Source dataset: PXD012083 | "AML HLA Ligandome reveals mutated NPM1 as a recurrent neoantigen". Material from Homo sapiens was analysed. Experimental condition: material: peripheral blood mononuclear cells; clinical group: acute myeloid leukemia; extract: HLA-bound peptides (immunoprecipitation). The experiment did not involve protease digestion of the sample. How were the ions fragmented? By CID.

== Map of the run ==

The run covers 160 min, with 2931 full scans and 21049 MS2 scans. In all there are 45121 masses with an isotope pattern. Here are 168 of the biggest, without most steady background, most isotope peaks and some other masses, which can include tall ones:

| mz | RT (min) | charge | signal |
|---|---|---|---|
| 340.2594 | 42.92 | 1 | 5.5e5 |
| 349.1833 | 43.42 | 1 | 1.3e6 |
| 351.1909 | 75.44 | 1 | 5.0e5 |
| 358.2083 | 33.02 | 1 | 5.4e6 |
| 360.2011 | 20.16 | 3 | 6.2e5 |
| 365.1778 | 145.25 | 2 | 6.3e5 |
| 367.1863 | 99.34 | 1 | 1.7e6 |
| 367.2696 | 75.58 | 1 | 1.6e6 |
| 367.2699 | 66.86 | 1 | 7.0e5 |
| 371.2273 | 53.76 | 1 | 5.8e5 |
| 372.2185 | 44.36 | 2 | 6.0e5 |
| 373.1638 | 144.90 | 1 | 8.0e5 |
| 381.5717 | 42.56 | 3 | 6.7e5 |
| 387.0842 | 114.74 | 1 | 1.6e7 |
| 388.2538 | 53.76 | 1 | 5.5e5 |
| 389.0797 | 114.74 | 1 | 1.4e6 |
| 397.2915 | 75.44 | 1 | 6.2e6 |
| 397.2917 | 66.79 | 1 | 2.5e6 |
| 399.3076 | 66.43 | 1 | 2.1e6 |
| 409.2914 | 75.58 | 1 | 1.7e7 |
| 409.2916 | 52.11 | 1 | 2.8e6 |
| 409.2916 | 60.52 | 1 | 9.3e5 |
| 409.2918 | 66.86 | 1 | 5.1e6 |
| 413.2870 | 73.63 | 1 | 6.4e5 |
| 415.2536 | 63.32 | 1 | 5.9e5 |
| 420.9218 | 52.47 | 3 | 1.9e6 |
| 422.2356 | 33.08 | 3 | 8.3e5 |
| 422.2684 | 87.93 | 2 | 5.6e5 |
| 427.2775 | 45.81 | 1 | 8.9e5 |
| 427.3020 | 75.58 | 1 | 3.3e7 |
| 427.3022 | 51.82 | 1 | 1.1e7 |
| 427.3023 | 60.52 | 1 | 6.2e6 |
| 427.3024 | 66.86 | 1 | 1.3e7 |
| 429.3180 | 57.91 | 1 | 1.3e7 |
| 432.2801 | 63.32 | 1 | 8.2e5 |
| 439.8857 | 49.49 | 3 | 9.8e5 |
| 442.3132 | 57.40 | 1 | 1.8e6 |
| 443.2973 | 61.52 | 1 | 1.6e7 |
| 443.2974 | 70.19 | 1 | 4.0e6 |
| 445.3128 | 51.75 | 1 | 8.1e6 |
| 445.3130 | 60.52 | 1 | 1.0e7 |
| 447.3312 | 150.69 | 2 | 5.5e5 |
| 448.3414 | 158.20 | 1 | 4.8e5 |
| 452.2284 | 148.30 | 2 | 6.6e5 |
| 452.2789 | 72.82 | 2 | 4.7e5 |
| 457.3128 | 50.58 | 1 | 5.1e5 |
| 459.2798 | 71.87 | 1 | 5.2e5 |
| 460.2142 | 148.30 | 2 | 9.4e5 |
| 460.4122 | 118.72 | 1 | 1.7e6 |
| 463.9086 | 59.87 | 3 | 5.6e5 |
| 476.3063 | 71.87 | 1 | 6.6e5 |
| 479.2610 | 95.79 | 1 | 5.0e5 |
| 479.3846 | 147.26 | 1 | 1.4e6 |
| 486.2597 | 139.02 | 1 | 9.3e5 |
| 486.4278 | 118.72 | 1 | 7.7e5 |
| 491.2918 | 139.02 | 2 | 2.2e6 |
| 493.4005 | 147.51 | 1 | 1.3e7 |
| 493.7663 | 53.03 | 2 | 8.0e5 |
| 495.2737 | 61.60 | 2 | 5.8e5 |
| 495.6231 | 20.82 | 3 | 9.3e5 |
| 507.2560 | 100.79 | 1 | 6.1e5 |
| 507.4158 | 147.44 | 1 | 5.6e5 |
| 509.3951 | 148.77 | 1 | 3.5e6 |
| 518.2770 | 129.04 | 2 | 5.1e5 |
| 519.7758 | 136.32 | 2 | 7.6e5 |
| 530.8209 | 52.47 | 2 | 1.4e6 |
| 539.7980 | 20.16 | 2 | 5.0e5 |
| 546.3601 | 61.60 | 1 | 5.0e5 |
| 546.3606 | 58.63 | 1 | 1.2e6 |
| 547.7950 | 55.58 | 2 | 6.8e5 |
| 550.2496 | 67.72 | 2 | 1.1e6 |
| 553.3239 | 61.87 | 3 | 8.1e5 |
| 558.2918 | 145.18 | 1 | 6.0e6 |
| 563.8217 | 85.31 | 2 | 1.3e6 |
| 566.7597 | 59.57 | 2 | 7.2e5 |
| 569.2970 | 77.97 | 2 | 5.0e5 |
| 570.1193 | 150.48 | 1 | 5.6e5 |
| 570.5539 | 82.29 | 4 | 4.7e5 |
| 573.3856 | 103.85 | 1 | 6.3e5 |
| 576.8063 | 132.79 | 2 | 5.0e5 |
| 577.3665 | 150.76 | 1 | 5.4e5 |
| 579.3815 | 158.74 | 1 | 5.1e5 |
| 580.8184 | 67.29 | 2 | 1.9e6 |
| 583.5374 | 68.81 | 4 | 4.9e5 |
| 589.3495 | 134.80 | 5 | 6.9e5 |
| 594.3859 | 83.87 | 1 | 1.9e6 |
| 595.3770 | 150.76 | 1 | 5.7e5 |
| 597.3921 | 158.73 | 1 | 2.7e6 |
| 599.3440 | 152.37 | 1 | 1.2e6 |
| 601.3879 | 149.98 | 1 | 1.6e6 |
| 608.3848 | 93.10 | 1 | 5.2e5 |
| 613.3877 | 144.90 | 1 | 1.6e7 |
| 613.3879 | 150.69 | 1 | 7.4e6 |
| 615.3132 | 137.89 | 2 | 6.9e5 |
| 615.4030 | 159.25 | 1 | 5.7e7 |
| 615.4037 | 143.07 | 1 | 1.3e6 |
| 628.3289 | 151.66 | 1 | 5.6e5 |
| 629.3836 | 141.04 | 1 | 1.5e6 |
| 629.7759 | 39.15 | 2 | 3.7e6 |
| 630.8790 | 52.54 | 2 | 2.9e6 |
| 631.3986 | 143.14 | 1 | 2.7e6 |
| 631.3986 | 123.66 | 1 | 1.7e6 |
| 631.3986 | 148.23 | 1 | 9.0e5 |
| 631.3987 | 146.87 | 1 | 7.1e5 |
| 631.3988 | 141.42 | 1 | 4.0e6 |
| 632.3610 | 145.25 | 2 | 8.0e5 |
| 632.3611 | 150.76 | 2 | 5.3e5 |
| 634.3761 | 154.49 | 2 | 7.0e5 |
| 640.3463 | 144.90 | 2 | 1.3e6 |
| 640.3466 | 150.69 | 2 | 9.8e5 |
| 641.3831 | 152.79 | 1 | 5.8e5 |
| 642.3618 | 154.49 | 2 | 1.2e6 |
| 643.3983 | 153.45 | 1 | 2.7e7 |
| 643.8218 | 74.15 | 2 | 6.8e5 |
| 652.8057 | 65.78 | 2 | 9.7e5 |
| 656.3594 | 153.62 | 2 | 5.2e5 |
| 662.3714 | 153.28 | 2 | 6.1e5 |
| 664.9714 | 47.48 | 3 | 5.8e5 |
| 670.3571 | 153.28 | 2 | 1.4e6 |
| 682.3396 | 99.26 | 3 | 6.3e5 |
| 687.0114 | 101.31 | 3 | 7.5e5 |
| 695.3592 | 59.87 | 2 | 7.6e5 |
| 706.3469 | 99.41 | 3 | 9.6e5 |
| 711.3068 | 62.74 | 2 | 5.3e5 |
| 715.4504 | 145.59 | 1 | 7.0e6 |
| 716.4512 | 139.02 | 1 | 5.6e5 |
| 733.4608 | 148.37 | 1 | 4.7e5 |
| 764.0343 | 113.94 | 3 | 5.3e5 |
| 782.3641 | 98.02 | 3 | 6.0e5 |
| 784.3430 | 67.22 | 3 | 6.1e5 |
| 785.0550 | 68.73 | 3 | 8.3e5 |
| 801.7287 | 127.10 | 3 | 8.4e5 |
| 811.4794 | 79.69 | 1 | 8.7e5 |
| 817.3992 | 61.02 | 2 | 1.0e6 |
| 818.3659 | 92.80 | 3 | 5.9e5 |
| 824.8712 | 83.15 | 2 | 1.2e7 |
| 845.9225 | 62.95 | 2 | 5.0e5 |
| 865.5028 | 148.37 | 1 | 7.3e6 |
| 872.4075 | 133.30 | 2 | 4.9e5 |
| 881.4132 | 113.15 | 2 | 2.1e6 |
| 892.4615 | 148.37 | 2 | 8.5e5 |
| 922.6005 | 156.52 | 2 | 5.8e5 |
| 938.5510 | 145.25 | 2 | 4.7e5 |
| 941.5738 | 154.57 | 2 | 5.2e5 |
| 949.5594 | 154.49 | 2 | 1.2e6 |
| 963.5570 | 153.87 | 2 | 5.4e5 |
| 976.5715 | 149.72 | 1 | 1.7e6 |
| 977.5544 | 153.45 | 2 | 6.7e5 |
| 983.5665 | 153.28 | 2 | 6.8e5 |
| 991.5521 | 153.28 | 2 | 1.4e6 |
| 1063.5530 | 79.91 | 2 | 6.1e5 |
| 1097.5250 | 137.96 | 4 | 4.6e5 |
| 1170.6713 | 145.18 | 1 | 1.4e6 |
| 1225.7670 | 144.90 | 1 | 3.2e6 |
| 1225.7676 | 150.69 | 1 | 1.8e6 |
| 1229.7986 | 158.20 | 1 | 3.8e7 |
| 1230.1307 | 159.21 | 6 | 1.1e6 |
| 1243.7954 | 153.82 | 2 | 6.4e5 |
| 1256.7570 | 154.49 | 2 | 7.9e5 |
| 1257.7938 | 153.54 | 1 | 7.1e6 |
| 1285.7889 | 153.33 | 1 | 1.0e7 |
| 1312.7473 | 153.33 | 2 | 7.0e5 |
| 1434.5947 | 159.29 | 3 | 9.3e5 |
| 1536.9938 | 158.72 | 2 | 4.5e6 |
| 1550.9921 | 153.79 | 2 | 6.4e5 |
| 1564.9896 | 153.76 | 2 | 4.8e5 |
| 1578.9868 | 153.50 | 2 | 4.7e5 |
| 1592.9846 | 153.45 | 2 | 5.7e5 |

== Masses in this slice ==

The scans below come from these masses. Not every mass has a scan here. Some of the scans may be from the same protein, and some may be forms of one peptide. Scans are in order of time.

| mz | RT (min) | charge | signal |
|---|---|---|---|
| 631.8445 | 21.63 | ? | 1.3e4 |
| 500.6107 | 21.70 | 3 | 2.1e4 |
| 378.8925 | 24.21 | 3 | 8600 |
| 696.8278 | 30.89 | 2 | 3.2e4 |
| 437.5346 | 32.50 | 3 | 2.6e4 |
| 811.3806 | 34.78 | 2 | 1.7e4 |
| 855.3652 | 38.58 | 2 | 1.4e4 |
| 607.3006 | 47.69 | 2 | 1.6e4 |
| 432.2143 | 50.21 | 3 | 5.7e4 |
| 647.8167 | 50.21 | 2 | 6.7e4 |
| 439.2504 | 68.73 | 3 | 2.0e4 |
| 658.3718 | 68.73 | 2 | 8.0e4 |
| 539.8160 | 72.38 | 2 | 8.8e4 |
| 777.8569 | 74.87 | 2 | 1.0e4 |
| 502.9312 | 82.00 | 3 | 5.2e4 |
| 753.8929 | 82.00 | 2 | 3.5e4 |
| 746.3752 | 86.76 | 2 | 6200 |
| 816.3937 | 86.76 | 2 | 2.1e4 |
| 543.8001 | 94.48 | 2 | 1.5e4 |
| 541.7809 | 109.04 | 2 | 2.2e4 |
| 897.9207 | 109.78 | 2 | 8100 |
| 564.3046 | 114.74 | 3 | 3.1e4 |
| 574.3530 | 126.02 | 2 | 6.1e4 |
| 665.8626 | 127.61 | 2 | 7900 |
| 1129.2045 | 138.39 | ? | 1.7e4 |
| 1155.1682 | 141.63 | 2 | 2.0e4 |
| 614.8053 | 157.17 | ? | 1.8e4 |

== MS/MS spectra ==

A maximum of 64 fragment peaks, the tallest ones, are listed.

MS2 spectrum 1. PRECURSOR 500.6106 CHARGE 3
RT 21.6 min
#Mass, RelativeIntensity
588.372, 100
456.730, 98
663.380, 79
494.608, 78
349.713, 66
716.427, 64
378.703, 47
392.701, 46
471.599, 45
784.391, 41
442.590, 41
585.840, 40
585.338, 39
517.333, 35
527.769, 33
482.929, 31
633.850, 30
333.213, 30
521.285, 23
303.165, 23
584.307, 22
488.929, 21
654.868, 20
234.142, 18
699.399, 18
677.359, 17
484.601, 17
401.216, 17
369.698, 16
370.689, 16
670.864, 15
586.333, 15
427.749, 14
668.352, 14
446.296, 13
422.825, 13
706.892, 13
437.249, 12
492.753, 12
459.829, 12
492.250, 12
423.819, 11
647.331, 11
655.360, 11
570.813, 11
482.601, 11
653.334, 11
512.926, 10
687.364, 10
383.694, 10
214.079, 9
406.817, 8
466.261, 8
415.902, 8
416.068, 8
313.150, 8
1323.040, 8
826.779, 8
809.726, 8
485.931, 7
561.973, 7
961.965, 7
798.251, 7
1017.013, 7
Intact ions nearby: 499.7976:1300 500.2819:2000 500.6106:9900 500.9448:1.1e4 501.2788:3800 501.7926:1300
Candidate peptides:
- SSGVKSTHQAAIVSK: 99%
From: Caldesmon (CALD1, Q05682)
Interpreted peaks: 214.079 is b3-H2O; 234.142 is y2; 313.150 is b4-H2O; 333.213 is y3; 349.713 is y7-H2O²⁺; 383.694 is b8-H2O²⁺; 392.701 is b8²⁺; 442.590 is y13³⁺; 446.296 is y4; 456.730 is b9²⁺; 471.599 is y14³⁺; 492.250 is b10²⁺; 492.753 is b10²⁺+i; 494.608 is parent-H2O³⁺; 517.333 is y5; 521.285 is y10²⁺; 527.769 is b11²⁺; 584.307 is b12²⁺; 585.338 is y11²⁺; 585.840 is y11²⁺+i; 588.372 is y6; 633.850 is b13²⁺; 647.331 is b7; 654.868 is y13-NH3²⁺; 663.380 is y13²⁺; 668.352 is b14-H2O²⁺; 677.359 is b14²⁺; 699.399 is y7-NH3; 706.892 is y14²⁺; 716.427 is y7; 784.391 is b8

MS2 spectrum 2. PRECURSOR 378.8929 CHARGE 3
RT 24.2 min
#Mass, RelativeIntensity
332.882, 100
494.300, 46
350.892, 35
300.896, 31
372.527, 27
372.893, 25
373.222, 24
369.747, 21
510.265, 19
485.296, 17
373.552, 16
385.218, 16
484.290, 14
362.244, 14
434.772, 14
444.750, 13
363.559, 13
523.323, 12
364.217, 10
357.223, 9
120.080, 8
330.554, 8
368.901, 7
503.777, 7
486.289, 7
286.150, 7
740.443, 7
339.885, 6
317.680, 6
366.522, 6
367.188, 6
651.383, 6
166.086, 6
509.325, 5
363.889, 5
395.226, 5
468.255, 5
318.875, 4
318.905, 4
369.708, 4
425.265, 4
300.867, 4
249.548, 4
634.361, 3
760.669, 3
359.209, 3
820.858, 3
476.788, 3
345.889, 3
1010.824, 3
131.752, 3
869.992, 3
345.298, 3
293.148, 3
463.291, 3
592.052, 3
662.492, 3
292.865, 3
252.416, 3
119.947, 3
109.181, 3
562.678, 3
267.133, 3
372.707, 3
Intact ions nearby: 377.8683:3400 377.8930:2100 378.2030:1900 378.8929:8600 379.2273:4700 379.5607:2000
Candidate peptides:
- REVVQKKTF: 99%
From: Spectrin beta chain, erythrocytic (SPTB, P11277)
Interpreted peaks: 120.080 is F immonium; 166.086 is y1; 267.133 is y2; 286.150 is b2; 317.680 is y5-NH3²⁺; 357.223 is a3; 372.893 is parent-H2O³⁺; 373.222 is parent-NH3³⁺; 385.218 is b3; 395.226 is y3; 425.265 is y7²⁺; 434.772 is b7²⁺; 476.788 is b8-NH3²⁺; 484.290 is b4; 485.296 is b8²⁺; 523.323 is y4; 634.361 is y5-NH3; 651.383 is y5; 740.443 is b6

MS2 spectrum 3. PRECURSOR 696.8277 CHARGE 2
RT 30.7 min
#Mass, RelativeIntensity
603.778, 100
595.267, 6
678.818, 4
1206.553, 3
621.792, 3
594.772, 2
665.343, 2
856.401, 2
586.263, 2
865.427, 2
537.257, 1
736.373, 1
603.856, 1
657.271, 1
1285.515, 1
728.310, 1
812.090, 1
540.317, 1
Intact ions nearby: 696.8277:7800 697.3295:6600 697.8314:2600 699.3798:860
Candidate peptides:
- SVPDEEAKTTTTN: 90%
From: Caldesmon (CALD1, Q05682)
Interpreted peaks: 537.257 is y5; 594.772 is y11-H2O²⁺; 595.267 is y11-NH3²⁺; 603.778 is y11²⁺; 621.792 is b12-H2O²⁺; 657.271 is b6; 665.343 is y6; 728.310 is b7; 736.373 is y7; 856.401 is b8; 865.427 is y8; 1206.553 is y11

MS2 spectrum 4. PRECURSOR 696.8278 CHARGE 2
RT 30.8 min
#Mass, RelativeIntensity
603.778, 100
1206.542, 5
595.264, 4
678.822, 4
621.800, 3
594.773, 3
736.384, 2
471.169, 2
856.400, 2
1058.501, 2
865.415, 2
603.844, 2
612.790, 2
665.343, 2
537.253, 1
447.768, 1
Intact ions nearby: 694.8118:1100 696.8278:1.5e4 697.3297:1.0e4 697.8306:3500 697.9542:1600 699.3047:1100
Same precursor as scan 3 and at about the same time. The peaks in common include that scan's b8, y5, y6, y7, y8, y11 and y11²⁺.
Candidate peptides:
- SVPDEEAKTTTTN: 99%
From: Caldesmon (CALD1, Q05682)
Interpreted peaks: 471.169 is internal PDEE; 537.253 is y5; 594.773 is y11-H2O²⁺; 595.264 is y11-NH3²⁺; 603.778 is y11²⁺; 621.800 is b12-H2O²⁺; 665.343 is y6; 736.384 is y7; 856.400 is b8; 865.415 is y8; 1058.501 is b10; 1206.542 is y11

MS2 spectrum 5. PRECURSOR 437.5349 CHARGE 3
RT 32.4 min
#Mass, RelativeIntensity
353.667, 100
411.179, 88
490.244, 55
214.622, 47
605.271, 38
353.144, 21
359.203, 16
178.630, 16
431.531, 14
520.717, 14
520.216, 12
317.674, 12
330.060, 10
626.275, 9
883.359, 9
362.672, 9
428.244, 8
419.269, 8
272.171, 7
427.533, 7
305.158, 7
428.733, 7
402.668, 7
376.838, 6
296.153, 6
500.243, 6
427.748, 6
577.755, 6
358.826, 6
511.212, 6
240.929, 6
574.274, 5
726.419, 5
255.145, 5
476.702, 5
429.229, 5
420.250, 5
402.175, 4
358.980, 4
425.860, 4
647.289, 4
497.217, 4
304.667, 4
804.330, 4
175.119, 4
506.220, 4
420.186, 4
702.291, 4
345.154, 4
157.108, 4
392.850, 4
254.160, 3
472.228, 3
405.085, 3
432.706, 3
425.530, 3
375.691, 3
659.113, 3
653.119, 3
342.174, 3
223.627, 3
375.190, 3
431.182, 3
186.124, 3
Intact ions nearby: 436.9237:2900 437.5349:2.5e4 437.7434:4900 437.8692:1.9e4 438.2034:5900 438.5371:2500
Candidate peptides:
- RRDYDDMSPR: 99%
From: Heterogeneous nuclear ribonucleoprotein K (HNRNPK, P61978)
Interpreted peaks: 157.108 is b2²⁺; 175.119 is y1; 214.622 is b3²⁺; 254.160 is y2-H2O; 255.145 is y2-NH3; 272.171 is y2; 296.153 is b4²⁺; 342.174 is y3-NH3; 345.154 is b5-NH3²⁺; 353.667 is b5²⁺; 359.203 is y3; 402.175 is b6-H2O²⁺; 402.668 is b6-NH3²⁺; 411.179 is b6²⁺; 431.531 is parent-H2O³⁺; 472.228 is y4-H2O; 476.702 is b7²⁺; 490.244 is y4; 511.212 is b8-H2O²⁺; 520.216 is b8²⁺; 520.717 is b8²⁺+i; 574.274 is b4-NH3; 605.271 is y5; 702.291 is y6-H2O; 804.330 is b6-NH3; 883.359 is y7

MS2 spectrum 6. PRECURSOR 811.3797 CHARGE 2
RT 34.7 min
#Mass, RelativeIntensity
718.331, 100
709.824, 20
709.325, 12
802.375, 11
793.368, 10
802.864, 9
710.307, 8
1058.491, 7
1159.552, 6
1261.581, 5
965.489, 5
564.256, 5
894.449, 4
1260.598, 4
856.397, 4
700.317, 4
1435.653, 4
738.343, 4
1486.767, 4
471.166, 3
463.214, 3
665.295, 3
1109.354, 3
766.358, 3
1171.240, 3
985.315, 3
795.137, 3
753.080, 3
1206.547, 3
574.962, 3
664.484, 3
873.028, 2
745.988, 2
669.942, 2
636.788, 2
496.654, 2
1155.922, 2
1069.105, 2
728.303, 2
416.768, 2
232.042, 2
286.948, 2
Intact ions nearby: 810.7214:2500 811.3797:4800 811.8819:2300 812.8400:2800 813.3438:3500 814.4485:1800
Compared with scan 4, the neutral mass is about 229.10 Da heavier. Shared peaks include scan 4's b8 and b10. Shifted by that mass, divided by the ion's charge: scan 4's y5 to 766.358 (y7 here), y6 to 894.449 (y8 here), y7 to 965.489 (y9 here), y11 to 1435.653 (y13 here), y11²⁺ to 718.331 (y13²⁺ here).
Candidate peptides:
- SVPDEEAKTTTTNTQ: 99%
From: Caldesmon (CALD1, Q05682)
Interpreted peaks: 463.214 is y4; 564.256 is y5; 700.317 is a7; 709.325 is y13-H2O²⁺; 709.824 is y13-NH3²⁺; 710.307 is b7-H2O; 718.331 is y13²⁺; 728.303 is b7; 738.343 is b14²⁺; 766.358 is y7; 802.375 is parent-H2O²⁺; 802.864 is parent-NH3²⁺; 856.397 is b8; 894.449 is y8; 965.489 is y9; 1058.491 is b10; 1159.552 is b11; 1206.547 is y11-NH3; 1260.598 is b12; 1435.653 is y13

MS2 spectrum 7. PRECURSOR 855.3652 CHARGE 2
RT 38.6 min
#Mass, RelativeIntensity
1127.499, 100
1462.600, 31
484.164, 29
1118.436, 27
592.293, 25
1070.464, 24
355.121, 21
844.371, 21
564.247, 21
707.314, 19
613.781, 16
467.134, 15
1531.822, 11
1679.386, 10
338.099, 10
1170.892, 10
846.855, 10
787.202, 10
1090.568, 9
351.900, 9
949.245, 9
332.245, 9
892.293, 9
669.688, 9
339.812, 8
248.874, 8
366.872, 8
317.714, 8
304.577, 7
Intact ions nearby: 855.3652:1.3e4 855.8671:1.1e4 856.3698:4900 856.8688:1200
Candidate peptides:
- [-17.0265]-QNEEVGPEHDSQETK: 99%
From: CapZ-interacting protein (RCSD1, Q6JBY9)
Interpreted peaks: 338.099 is b3-NH3; 355.121 is b3; 467.134 is b4-NH3; 484.164 is b4; 564.247 is y10²⁺; 592.293 is y5; 613.781 is y11²⁺; 707.314 is y6; 844.371 is y7; 846.855 is parent-NH3²⁺; 1070.464 is y9; 1118.436 is b10; 1127.499 is y10

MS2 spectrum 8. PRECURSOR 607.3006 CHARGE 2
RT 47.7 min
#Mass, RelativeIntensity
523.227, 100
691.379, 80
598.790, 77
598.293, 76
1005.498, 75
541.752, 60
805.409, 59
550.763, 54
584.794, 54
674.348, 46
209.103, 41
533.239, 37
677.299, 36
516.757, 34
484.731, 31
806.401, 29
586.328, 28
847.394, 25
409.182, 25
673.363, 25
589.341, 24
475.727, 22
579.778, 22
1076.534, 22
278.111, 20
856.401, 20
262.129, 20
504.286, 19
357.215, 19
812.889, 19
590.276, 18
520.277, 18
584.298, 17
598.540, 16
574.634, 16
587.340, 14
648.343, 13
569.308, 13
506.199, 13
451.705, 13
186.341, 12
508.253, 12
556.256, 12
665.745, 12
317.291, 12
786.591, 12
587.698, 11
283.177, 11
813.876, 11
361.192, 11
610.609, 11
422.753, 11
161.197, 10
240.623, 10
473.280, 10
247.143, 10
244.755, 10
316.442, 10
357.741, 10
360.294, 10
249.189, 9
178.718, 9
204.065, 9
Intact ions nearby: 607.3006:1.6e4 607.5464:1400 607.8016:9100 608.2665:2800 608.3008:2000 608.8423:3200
Candidate peptides:
- HAAENPGKYNI: 99%
From: Heterogeneous nuclear ribonucleoprotein U (HNRNPU, Q00839)
Interpreted peaks: 209.103 is b2; 262.129 is b3-H2O; 278.111 is internal YN; 283.177 is internal PGK; 409.182 is b4; 475.727 is b9-H2O²⁺; 484.731 is b9²⁺; 506.199 is b5-NH3; 520.277 is y4-NH3; 523.227 is b5; 533.239 is b10-NH3²⁺; 541.752 is b10²⁺; 598.293 is parent-H2O²⁺; 598.790 is parent-NH3²⁺; 674.348 is y6-NH3; 677.299 is b7; 691.379 is y6; 1005.498 is y9; 1076.534 is y10

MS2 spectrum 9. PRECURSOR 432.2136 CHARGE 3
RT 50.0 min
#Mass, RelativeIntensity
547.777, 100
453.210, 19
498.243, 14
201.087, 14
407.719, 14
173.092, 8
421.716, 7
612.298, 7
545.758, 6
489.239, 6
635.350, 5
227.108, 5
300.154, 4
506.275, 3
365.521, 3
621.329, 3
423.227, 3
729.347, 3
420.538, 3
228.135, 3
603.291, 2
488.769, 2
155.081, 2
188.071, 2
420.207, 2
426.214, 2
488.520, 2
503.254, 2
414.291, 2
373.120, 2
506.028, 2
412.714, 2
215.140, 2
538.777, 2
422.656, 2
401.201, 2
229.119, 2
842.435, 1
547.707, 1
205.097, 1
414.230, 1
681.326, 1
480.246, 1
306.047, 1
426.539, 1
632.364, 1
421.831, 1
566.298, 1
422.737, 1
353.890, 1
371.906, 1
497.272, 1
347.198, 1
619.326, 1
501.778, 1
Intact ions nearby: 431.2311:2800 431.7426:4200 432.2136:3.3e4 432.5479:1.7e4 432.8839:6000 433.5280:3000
Candidate peptides:
- AEVEGKDLPEHA: 99%
From: Heterogeneous nuclear ribonucleoprotein U (HNRNPU, Q00839)
Interpreted peaks: 173.092 is a2; 201.087 is b2; 227.108 is y4²⁺; 229.119 is internal EV; 300.154 is b3; 365.521 is y10³⁺; 412.714 is b8-H2O²⁺; 421.716 is b8²⁺; 426.214 is parent-H2O³⁺; 426.539 is parent-NH3³⁺; 453.210 is y4; 489.239 is y9-H2O²⁺; 498.243 is y9²⁺; 538.777 is y10-H2O²⁺; 547.777 is y10²⁺; 566.298 is y5; 603.291 is b11²⁺; 612.298 is y11²⁺; 681.326 is y6; 729.347 is b7

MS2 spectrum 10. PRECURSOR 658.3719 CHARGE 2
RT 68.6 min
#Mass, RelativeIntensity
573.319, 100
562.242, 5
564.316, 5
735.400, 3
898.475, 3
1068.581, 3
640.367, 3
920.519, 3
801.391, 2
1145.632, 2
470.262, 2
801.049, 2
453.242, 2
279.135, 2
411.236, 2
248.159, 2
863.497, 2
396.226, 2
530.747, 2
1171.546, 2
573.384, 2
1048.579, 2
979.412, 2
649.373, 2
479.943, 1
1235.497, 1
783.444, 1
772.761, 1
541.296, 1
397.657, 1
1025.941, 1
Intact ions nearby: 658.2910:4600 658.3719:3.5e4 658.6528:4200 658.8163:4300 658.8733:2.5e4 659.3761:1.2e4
Candidate peptides:
- GLPGAGKTTWVTK: 99%
From: Heterogeneous nuclear ribonucleoprotein U (HNRNPU, Q00839)
Interpreted peaks: 248.159 is y2; 396.226 is b5; 411.236 is internal PGAGK; 453.242 is b6; 564.316 is b7-NH3; 573.319 is y11²⁺; 649.373 is parent-H2O²⁺; 735.400 is y6; 783.444 is b9; 863.497 is y7; 920.519 is y8; 1048.579 is y10; 1068.581 is b11; 1145.632 is y11

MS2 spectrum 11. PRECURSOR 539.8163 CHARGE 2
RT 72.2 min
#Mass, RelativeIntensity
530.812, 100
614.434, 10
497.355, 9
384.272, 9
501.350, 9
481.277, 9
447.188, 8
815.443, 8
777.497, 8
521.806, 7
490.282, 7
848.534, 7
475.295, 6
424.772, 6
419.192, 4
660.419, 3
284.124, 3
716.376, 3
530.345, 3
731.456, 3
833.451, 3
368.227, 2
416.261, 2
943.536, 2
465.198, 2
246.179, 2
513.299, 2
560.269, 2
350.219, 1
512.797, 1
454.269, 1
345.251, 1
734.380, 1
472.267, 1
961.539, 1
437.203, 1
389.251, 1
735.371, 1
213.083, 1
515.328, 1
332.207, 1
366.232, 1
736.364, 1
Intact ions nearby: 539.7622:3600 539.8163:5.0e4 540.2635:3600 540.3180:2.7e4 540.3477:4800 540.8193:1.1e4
Candidate peptides:
- ETAYIRVKV: 99%
From: Serine/arginine-rich splicing factor 1 (SRSF1, Q07955)
Interpreted peaks: 246.179 is y2; 284.124 is b3-H2O; 345.251 is y3; 384.272 is internal RVK; 389.251 is y6²⁺; 416.261 is y7-NH3²⁺; 424.772 is y7²⁺; 437.203 is a4; 447.188 is b4-H2O; 465.198 is b4; 472.267 is b8-H2O²⁺; 475.295 is y8²⁺; 481.277 is b8²⁺; 497.355 is internal IRVK; 501.350 is y4; 530.812 is parent-H2O²⁺; 560.269 is b5-H2O; 614.434 is y5; 716.376 is b6-H2O; 734.380 is b6; 777.497 is y6; 815.443 is b7-H2O; 833.451 is b7; 848.534 is y7; 943.536 is b8-H2O; 961.539 is b8

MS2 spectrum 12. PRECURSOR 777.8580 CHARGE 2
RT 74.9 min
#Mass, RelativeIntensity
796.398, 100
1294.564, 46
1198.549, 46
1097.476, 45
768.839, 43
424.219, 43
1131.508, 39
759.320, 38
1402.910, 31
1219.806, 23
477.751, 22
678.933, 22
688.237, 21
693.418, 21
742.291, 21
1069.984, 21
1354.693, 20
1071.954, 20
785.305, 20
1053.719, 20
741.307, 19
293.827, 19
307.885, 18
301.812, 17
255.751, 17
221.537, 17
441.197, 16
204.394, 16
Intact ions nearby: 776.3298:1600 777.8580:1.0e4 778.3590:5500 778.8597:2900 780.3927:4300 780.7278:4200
Candidate peptides: none found

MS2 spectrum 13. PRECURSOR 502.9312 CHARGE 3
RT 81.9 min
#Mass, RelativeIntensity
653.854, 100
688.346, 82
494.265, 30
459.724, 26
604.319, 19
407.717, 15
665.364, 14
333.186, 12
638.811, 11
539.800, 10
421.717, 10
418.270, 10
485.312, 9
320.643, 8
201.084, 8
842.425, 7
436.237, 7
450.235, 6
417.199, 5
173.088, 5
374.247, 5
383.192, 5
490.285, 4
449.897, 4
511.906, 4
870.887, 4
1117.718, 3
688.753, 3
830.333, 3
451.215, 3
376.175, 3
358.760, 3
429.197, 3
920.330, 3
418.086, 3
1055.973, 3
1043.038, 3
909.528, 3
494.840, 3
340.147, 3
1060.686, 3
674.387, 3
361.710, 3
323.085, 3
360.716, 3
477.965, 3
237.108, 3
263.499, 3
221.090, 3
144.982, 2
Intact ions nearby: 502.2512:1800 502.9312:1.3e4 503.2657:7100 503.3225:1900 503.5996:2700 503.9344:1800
Compared with scan 9, the neutral mass is about 212.15 Da heavier. Shared peaks include that scan's b2 and b8²⁺. Moved by the same mass, divided by the ion's charge: that scan's y4 to 665.364 (y6 here), y4²⁺ to 333.186 (y6²⁺ here), y9²⁺ to 604.319 (y11²⁺ here), y10²⁺ to 653.854 (y12²⁺ here), y10³⁺ to 436.237 (y12³⁺ here).
Candidate peptides:
- AEVEGKDLPEHAVL: 90%
From: Heterogeneous nuclear ribonucleoprotein U (HNRNPU, Q00839)
Interpreted peaks: 201.084 is b2; 333.186 is y6²⁺; 421.717 is b8²⁺; 429.197 is b4; 436.237 is y12³⁺; 539.800 is y10²⁺; 604.319 is y11²⁺; 638.811 is b12²⁺; 653.854 is y12²⁺; 665.364 is y6; 688.346 is b13²⁺; 842.425 is b8

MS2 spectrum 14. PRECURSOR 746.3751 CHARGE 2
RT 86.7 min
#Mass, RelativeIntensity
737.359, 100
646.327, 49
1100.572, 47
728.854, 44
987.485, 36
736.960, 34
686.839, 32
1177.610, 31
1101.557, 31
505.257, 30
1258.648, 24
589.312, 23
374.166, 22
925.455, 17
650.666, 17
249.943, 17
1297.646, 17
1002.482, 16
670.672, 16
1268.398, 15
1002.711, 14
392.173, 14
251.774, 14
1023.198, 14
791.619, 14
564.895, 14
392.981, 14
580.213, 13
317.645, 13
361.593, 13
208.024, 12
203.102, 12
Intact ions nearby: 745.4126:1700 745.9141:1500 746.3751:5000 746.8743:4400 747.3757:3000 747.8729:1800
Candidate peptides:
- AENPGKYNILGTNT: 90%
From: Heterogeneous nuclear ribonucleoprotein U (HNRNPU, Q00839)
Interpreted peaks: 374.166 is y4-H2O; 392.173 is y4; 505.257 is y5; 589.312 is y11²⁺; 646.327 is y12²⁺; 686.839 is b13²⁺; 737.359 is parent-H2O²⁺; 987.485 is b9; 1100.572 is b10; 1177.610 is y11; 1258.648 is b12

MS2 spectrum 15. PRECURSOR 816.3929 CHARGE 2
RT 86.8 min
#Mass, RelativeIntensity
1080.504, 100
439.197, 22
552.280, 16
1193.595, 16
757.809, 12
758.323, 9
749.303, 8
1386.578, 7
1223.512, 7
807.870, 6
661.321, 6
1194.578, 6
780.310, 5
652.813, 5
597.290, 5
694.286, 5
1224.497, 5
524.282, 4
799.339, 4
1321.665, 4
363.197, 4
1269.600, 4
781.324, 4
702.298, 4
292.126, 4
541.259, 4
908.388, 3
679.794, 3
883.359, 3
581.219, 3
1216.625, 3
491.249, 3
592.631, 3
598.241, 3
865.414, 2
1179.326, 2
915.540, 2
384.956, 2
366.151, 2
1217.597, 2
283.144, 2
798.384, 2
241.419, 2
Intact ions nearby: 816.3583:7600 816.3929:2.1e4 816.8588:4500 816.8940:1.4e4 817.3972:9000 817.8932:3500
Candidate peptides:
- FYQLPSNQYQSTR: 90%
From: Neutrophil collagenase (MMP8, P22894)
Interpreted peaks: 283.144 is a2; 292.126 is internal YQ; 363.197 is y3; 439.197 is b3; 491.249 is y4; 524.282 is a4; 552.280 is b4; 597.290 is y10²⁺; 652.813 is y11-NH3²⁺; 661.321 is y11²⁺; 807.870 is parent-NH3²⁺; 1080.504 is y9; 1193.595 is y10; 1269.600 is b10; 1321.665 is y11

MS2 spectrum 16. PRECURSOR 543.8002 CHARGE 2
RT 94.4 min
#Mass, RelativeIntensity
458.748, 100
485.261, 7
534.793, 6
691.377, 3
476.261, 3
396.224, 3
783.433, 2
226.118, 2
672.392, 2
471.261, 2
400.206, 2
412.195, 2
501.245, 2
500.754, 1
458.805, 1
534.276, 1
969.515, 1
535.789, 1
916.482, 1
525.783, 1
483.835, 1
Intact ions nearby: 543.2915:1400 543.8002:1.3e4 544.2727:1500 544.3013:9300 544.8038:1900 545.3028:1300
Relative to scan 10, this peptide measures about 229.14 Da lighter. Shared peaks include that scan's b5 and b9. Moved by the same mass, divided by the ion's charge: that scan's y8 to 691.377 (y6 here), y11 to 916.482 (y9 here), y11²⁺ to 458.748 (y9²⁺ here).
Candidate peptides:
- GLPGAGKTTWV: 90%
From: Heterogeneous nuclear ribonucleoprotein U (HNRNPU, Q00839)
Interpreted peaks: 226.118 is internal PGA; 396.224 is b5; 458.748 is y9²⁺; 476.261 is b10-H2O²⁺; 485.261 is b10²⁺; 534.793 is parent-H2O²⁺; 691.377 is y6; 783.433 is b9; 916.482 is y9; 969.515 is b10

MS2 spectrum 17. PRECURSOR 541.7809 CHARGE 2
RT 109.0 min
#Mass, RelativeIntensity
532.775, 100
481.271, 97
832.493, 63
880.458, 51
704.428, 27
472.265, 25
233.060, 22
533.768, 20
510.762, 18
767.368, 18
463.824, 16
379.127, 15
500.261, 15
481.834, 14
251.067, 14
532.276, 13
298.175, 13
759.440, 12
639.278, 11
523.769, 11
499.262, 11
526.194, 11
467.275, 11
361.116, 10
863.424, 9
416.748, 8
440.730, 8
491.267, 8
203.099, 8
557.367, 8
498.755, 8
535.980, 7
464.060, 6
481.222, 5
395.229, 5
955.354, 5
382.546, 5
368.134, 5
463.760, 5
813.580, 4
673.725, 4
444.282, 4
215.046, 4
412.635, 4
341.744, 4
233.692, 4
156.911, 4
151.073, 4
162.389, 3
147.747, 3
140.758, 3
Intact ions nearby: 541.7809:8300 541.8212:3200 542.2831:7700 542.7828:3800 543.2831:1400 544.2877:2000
Candidate peptides:
- TTIKLFQEC: 99%
From: Heterogeneous nuclear ribonucleoprotein K (HNRNPK, P61978)
Interpreted peaks: 203.099 is b2; 233.060 is y2-H2O; 251.067 is y2; 298.175 is b3-H2O; 361.116 is y3-H2O; 379.127 is y3; 416.748 is b7²⁺; 440.730 is y7²⁺; 444.282 is b4; 472.265 is b8-H2O²⁺; 481.271 is b8²⁺; 491.267 is y8²⁺; 526.194 is y4; 532.775 is parent-H2O²⁺; 557.367 is b5; 639.278 is y5; 704.428 is b6; 767.368 is y6; 832.493 is b7; 863.424 is y7-NH3; 880.458 is y7

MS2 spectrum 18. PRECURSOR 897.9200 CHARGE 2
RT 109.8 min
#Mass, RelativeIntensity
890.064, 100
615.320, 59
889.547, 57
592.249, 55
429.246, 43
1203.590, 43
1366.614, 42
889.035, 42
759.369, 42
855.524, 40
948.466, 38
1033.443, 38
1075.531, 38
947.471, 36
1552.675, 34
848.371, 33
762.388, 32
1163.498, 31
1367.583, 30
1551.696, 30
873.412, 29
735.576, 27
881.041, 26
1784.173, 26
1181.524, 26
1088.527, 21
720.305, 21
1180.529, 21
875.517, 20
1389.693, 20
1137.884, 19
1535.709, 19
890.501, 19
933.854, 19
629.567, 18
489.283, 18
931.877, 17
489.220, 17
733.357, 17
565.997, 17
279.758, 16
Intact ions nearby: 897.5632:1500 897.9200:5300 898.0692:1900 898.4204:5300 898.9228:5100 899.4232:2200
Candidate peptides:
- YNQWQQGQFWGQKP: 99%
From: Heterogeneous nuclear ribonucleoprotein U (HNRNPU, Q00839)
Interpreted peaks: 429.246 is y4; 592.249 is b4; 615.320 is y5; 720.305 is b5; 759.369 is y12²⁺; 762.388 is y6; 848.371 is b6; 873.412 is y7-NH3; 947.471 is y8; 948.466 is y8+i; 1033.443 is b8; 1075.531 is y9; 1163.498 is b9-NH3; 1180.529 is b9; 1181.524 is b9+i; 1203.590 is y10; 1366.614 is b10; 1389.693 is y11; 1551.696 is b12

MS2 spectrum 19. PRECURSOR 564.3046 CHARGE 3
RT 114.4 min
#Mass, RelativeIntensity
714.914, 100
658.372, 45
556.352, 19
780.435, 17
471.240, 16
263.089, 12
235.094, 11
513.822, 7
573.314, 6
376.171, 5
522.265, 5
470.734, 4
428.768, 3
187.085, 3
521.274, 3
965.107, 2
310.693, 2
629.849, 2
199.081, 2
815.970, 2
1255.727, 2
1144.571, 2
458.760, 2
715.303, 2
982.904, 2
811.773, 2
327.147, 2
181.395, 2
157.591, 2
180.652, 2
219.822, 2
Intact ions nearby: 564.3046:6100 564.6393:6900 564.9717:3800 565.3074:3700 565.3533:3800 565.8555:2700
Candidate peptides:
- MMIGLPGAGKTTWVTK: 90%
From: Heterogeneous nuclear ribonucleoprotein U (HNRNPU, Q00839)
Interpreted peaks: 235.094 is a2; 263.089 is b2; 376.171 is b3; 573.314 is y11²⁺; 658.372 is y13²⁺; 714.914 is y14²⁺; 780.435 is y15²⁺

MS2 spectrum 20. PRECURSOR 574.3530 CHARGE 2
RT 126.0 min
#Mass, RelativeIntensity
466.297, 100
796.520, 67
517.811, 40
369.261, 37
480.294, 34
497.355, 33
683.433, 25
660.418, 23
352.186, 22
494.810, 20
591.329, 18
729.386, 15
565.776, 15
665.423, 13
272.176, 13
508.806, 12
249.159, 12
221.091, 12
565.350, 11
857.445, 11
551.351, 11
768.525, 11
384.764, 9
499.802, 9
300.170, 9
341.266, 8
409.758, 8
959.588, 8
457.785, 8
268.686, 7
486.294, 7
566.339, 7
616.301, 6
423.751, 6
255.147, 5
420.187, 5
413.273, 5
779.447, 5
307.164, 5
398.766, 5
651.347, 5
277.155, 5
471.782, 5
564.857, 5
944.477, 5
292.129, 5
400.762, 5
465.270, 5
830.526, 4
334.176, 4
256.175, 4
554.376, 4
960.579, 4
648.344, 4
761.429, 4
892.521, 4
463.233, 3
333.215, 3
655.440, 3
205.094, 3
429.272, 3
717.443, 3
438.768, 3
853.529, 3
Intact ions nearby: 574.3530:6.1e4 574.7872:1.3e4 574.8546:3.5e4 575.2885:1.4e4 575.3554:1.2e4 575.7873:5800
Candidate peptides:
- RVIKWLYGL: 99%
From: Protein FAM110A (FAM110A, Q9BQ89)
Interpreted peaks: 221.091 is internal YG; 249.159 is internal LY-CO; 256.175 is b2; 272.176 is internal WL-CO; 277.155 is internal LY; 300.170 is internal WL; 333.215 is b5-H2O²⁺; 334.176 is y3-H2O; 341.266 is a3; 352.186 is y3; 369.261 is b3; 398.766 is b6²⁺; 463.233 is internal WLY; 465.270 is y4; 471.782 is b7-NH3²⁺; 480.294 is b7²⁺; 497.355 is b4; 499.802 is b8-H2O²⁺; 508.806 is b8²⁺; 565.350 is parent-H2O²⁺; 591.329 is internal KWLY; 651.347 is y5; 655.440 is a5; 665.423 is b5-H2O; 683.433 is b5; 768.525 is a6; 779.447 is y6; 796.520 is b6; 892.521 is y7; 959.588 is b7
Probable co-eluting peptide: RMWAAIQSW/2 at m/z 574.79, with 292.129 is y2; 420.187 is y3; 616.301 is b5; 729.386 is b6; 857.445 is b7; 944.477 is b8

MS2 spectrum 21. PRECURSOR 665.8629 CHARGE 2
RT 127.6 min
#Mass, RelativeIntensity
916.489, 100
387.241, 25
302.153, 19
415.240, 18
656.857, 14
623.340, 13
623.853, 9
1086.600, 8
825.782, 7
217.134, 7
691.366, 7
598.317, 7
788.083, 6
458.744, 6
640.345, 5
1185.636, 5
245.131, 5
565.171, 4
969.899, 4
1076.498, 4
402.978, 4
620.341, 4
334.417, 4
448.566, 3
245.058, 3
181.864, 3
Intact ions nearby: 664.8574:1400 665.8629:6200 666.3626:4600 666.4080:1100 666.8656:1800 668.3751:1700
Relative to scan 16, this peptide measures about 244.13 Da heavier. Recurring here: that scan's y6, y9 and y9²⁺. Moved by the same mass: that scan's b5 to 640.345 (b7 here).
Candidate peptides:
- MIGLPGAGKTTWV: 90%
From: Heterogeneous nuclear ribonucleoprotein U (HNRNPU, Q00839)
Interpreted peaks: 217.134 is a2; 245.131 is b2; 302.153 is b3; 387.241 is a4; 415.240 is b4; 458.744 is y9²⁺; 598.317 is b12-H2O²⁺; 640.345 is b7; 656.857 is parent-H2O²⁺; 691.366 is y6; 916.489 is y9; 1086.600 is y11

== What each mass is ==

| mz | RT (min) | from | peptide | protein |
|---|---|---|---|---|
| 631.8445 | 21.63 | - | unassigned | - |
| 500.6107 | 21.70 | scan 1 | SSGVKSTHQAAIVSK | CALD1 |
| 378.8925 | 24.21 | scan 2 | REVVQKKTF | SPTB |
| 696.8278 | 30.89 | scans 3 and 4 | SVPDEEAKTTTTN | CALD1 |
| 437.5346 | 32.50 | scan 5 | RRDYDDMSPR | HNRNPK |
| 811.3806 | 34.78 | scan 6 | SVPDEEAKTTTTNTQ | CALD1 |
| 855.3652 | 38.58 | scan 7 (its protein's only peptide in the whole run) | [-17.0265]-QNEEVGPEHDSQETK | RCSD1 (rests on one peptide) |
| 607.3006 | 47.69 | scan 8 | HAAENPGKYNI | HNRNPU |
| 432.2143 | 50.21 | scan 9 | AEVEGKDLPEHA | HNRNPU |
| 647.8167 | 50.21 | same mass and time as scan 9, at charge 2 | AEVEGKDLPEHA | HNRNPU |
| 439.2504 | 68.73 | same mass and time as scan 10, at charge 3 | GLPGAGKTTWVTK | HNRNPU |
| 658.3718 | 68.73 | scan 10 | GLPGAGKTTWVTK | HNRNPU |
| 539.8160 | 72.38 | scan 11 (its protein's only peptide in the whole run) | ETAYIRVKV | SRSF1 (rests on one peptide) |
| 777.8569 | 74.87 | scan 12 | unassigned | - |
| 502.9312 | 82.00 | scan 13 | AEVEGKDLPEHAVL | HNRNPU |
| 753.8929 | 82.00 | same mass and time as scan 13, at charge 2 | AEVEGKDLPEHAVL | HNRNPU |
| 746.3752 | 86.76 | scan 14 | AENPGKYNILGTNT | HNRNPU |
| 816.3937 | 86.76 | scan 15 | FYQLPSNQYQSTR | MMP8 |
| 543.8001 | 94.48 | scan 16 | GLPGAGKTTWV | HNRNPU |
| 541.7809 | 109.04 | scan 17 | TTIKLFQEC | HNRNPK |
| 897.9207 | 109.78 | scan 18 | YNQWQQGQFWGQKP | HNRNPU |
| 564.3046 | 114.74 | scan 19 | MMIGLPGAGKTTWVTK | HNRNPU |
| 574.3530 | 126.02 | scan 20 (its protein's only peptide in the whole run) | RVIKWLYGL | FAM110A (rests on one peptide) |
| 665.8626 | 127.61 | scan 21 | MIGLPGAGKTTWV | HNRNPU |
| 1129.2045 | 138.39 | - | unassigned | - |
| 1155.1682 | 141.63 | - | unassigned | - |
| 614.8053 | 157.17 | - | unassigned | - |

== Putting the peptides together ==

- Scans 1, 3, 4 and 6: 3 peptides of Caldesmon (CALD1, Q05682). These scans cover residues 73-87 and 660-674 of its 793 residues.
- Scans 5 and 17: 2 peptides of Heterogeneous nuclear ribonucleoprotein K (HNRNPK, P61978). These scans cover residues 176-184 and 277-286 of its 463 residues.
- Scans 8, 9, 10, 13, 14, 16, 18, 19 and 21: 9 peptides of Heterogeneous nuclear ribonucleoprotein U (HNRNPU, Q00839). These scans cover residues 501-532, 621-634 and 802-815 of its 825 residues.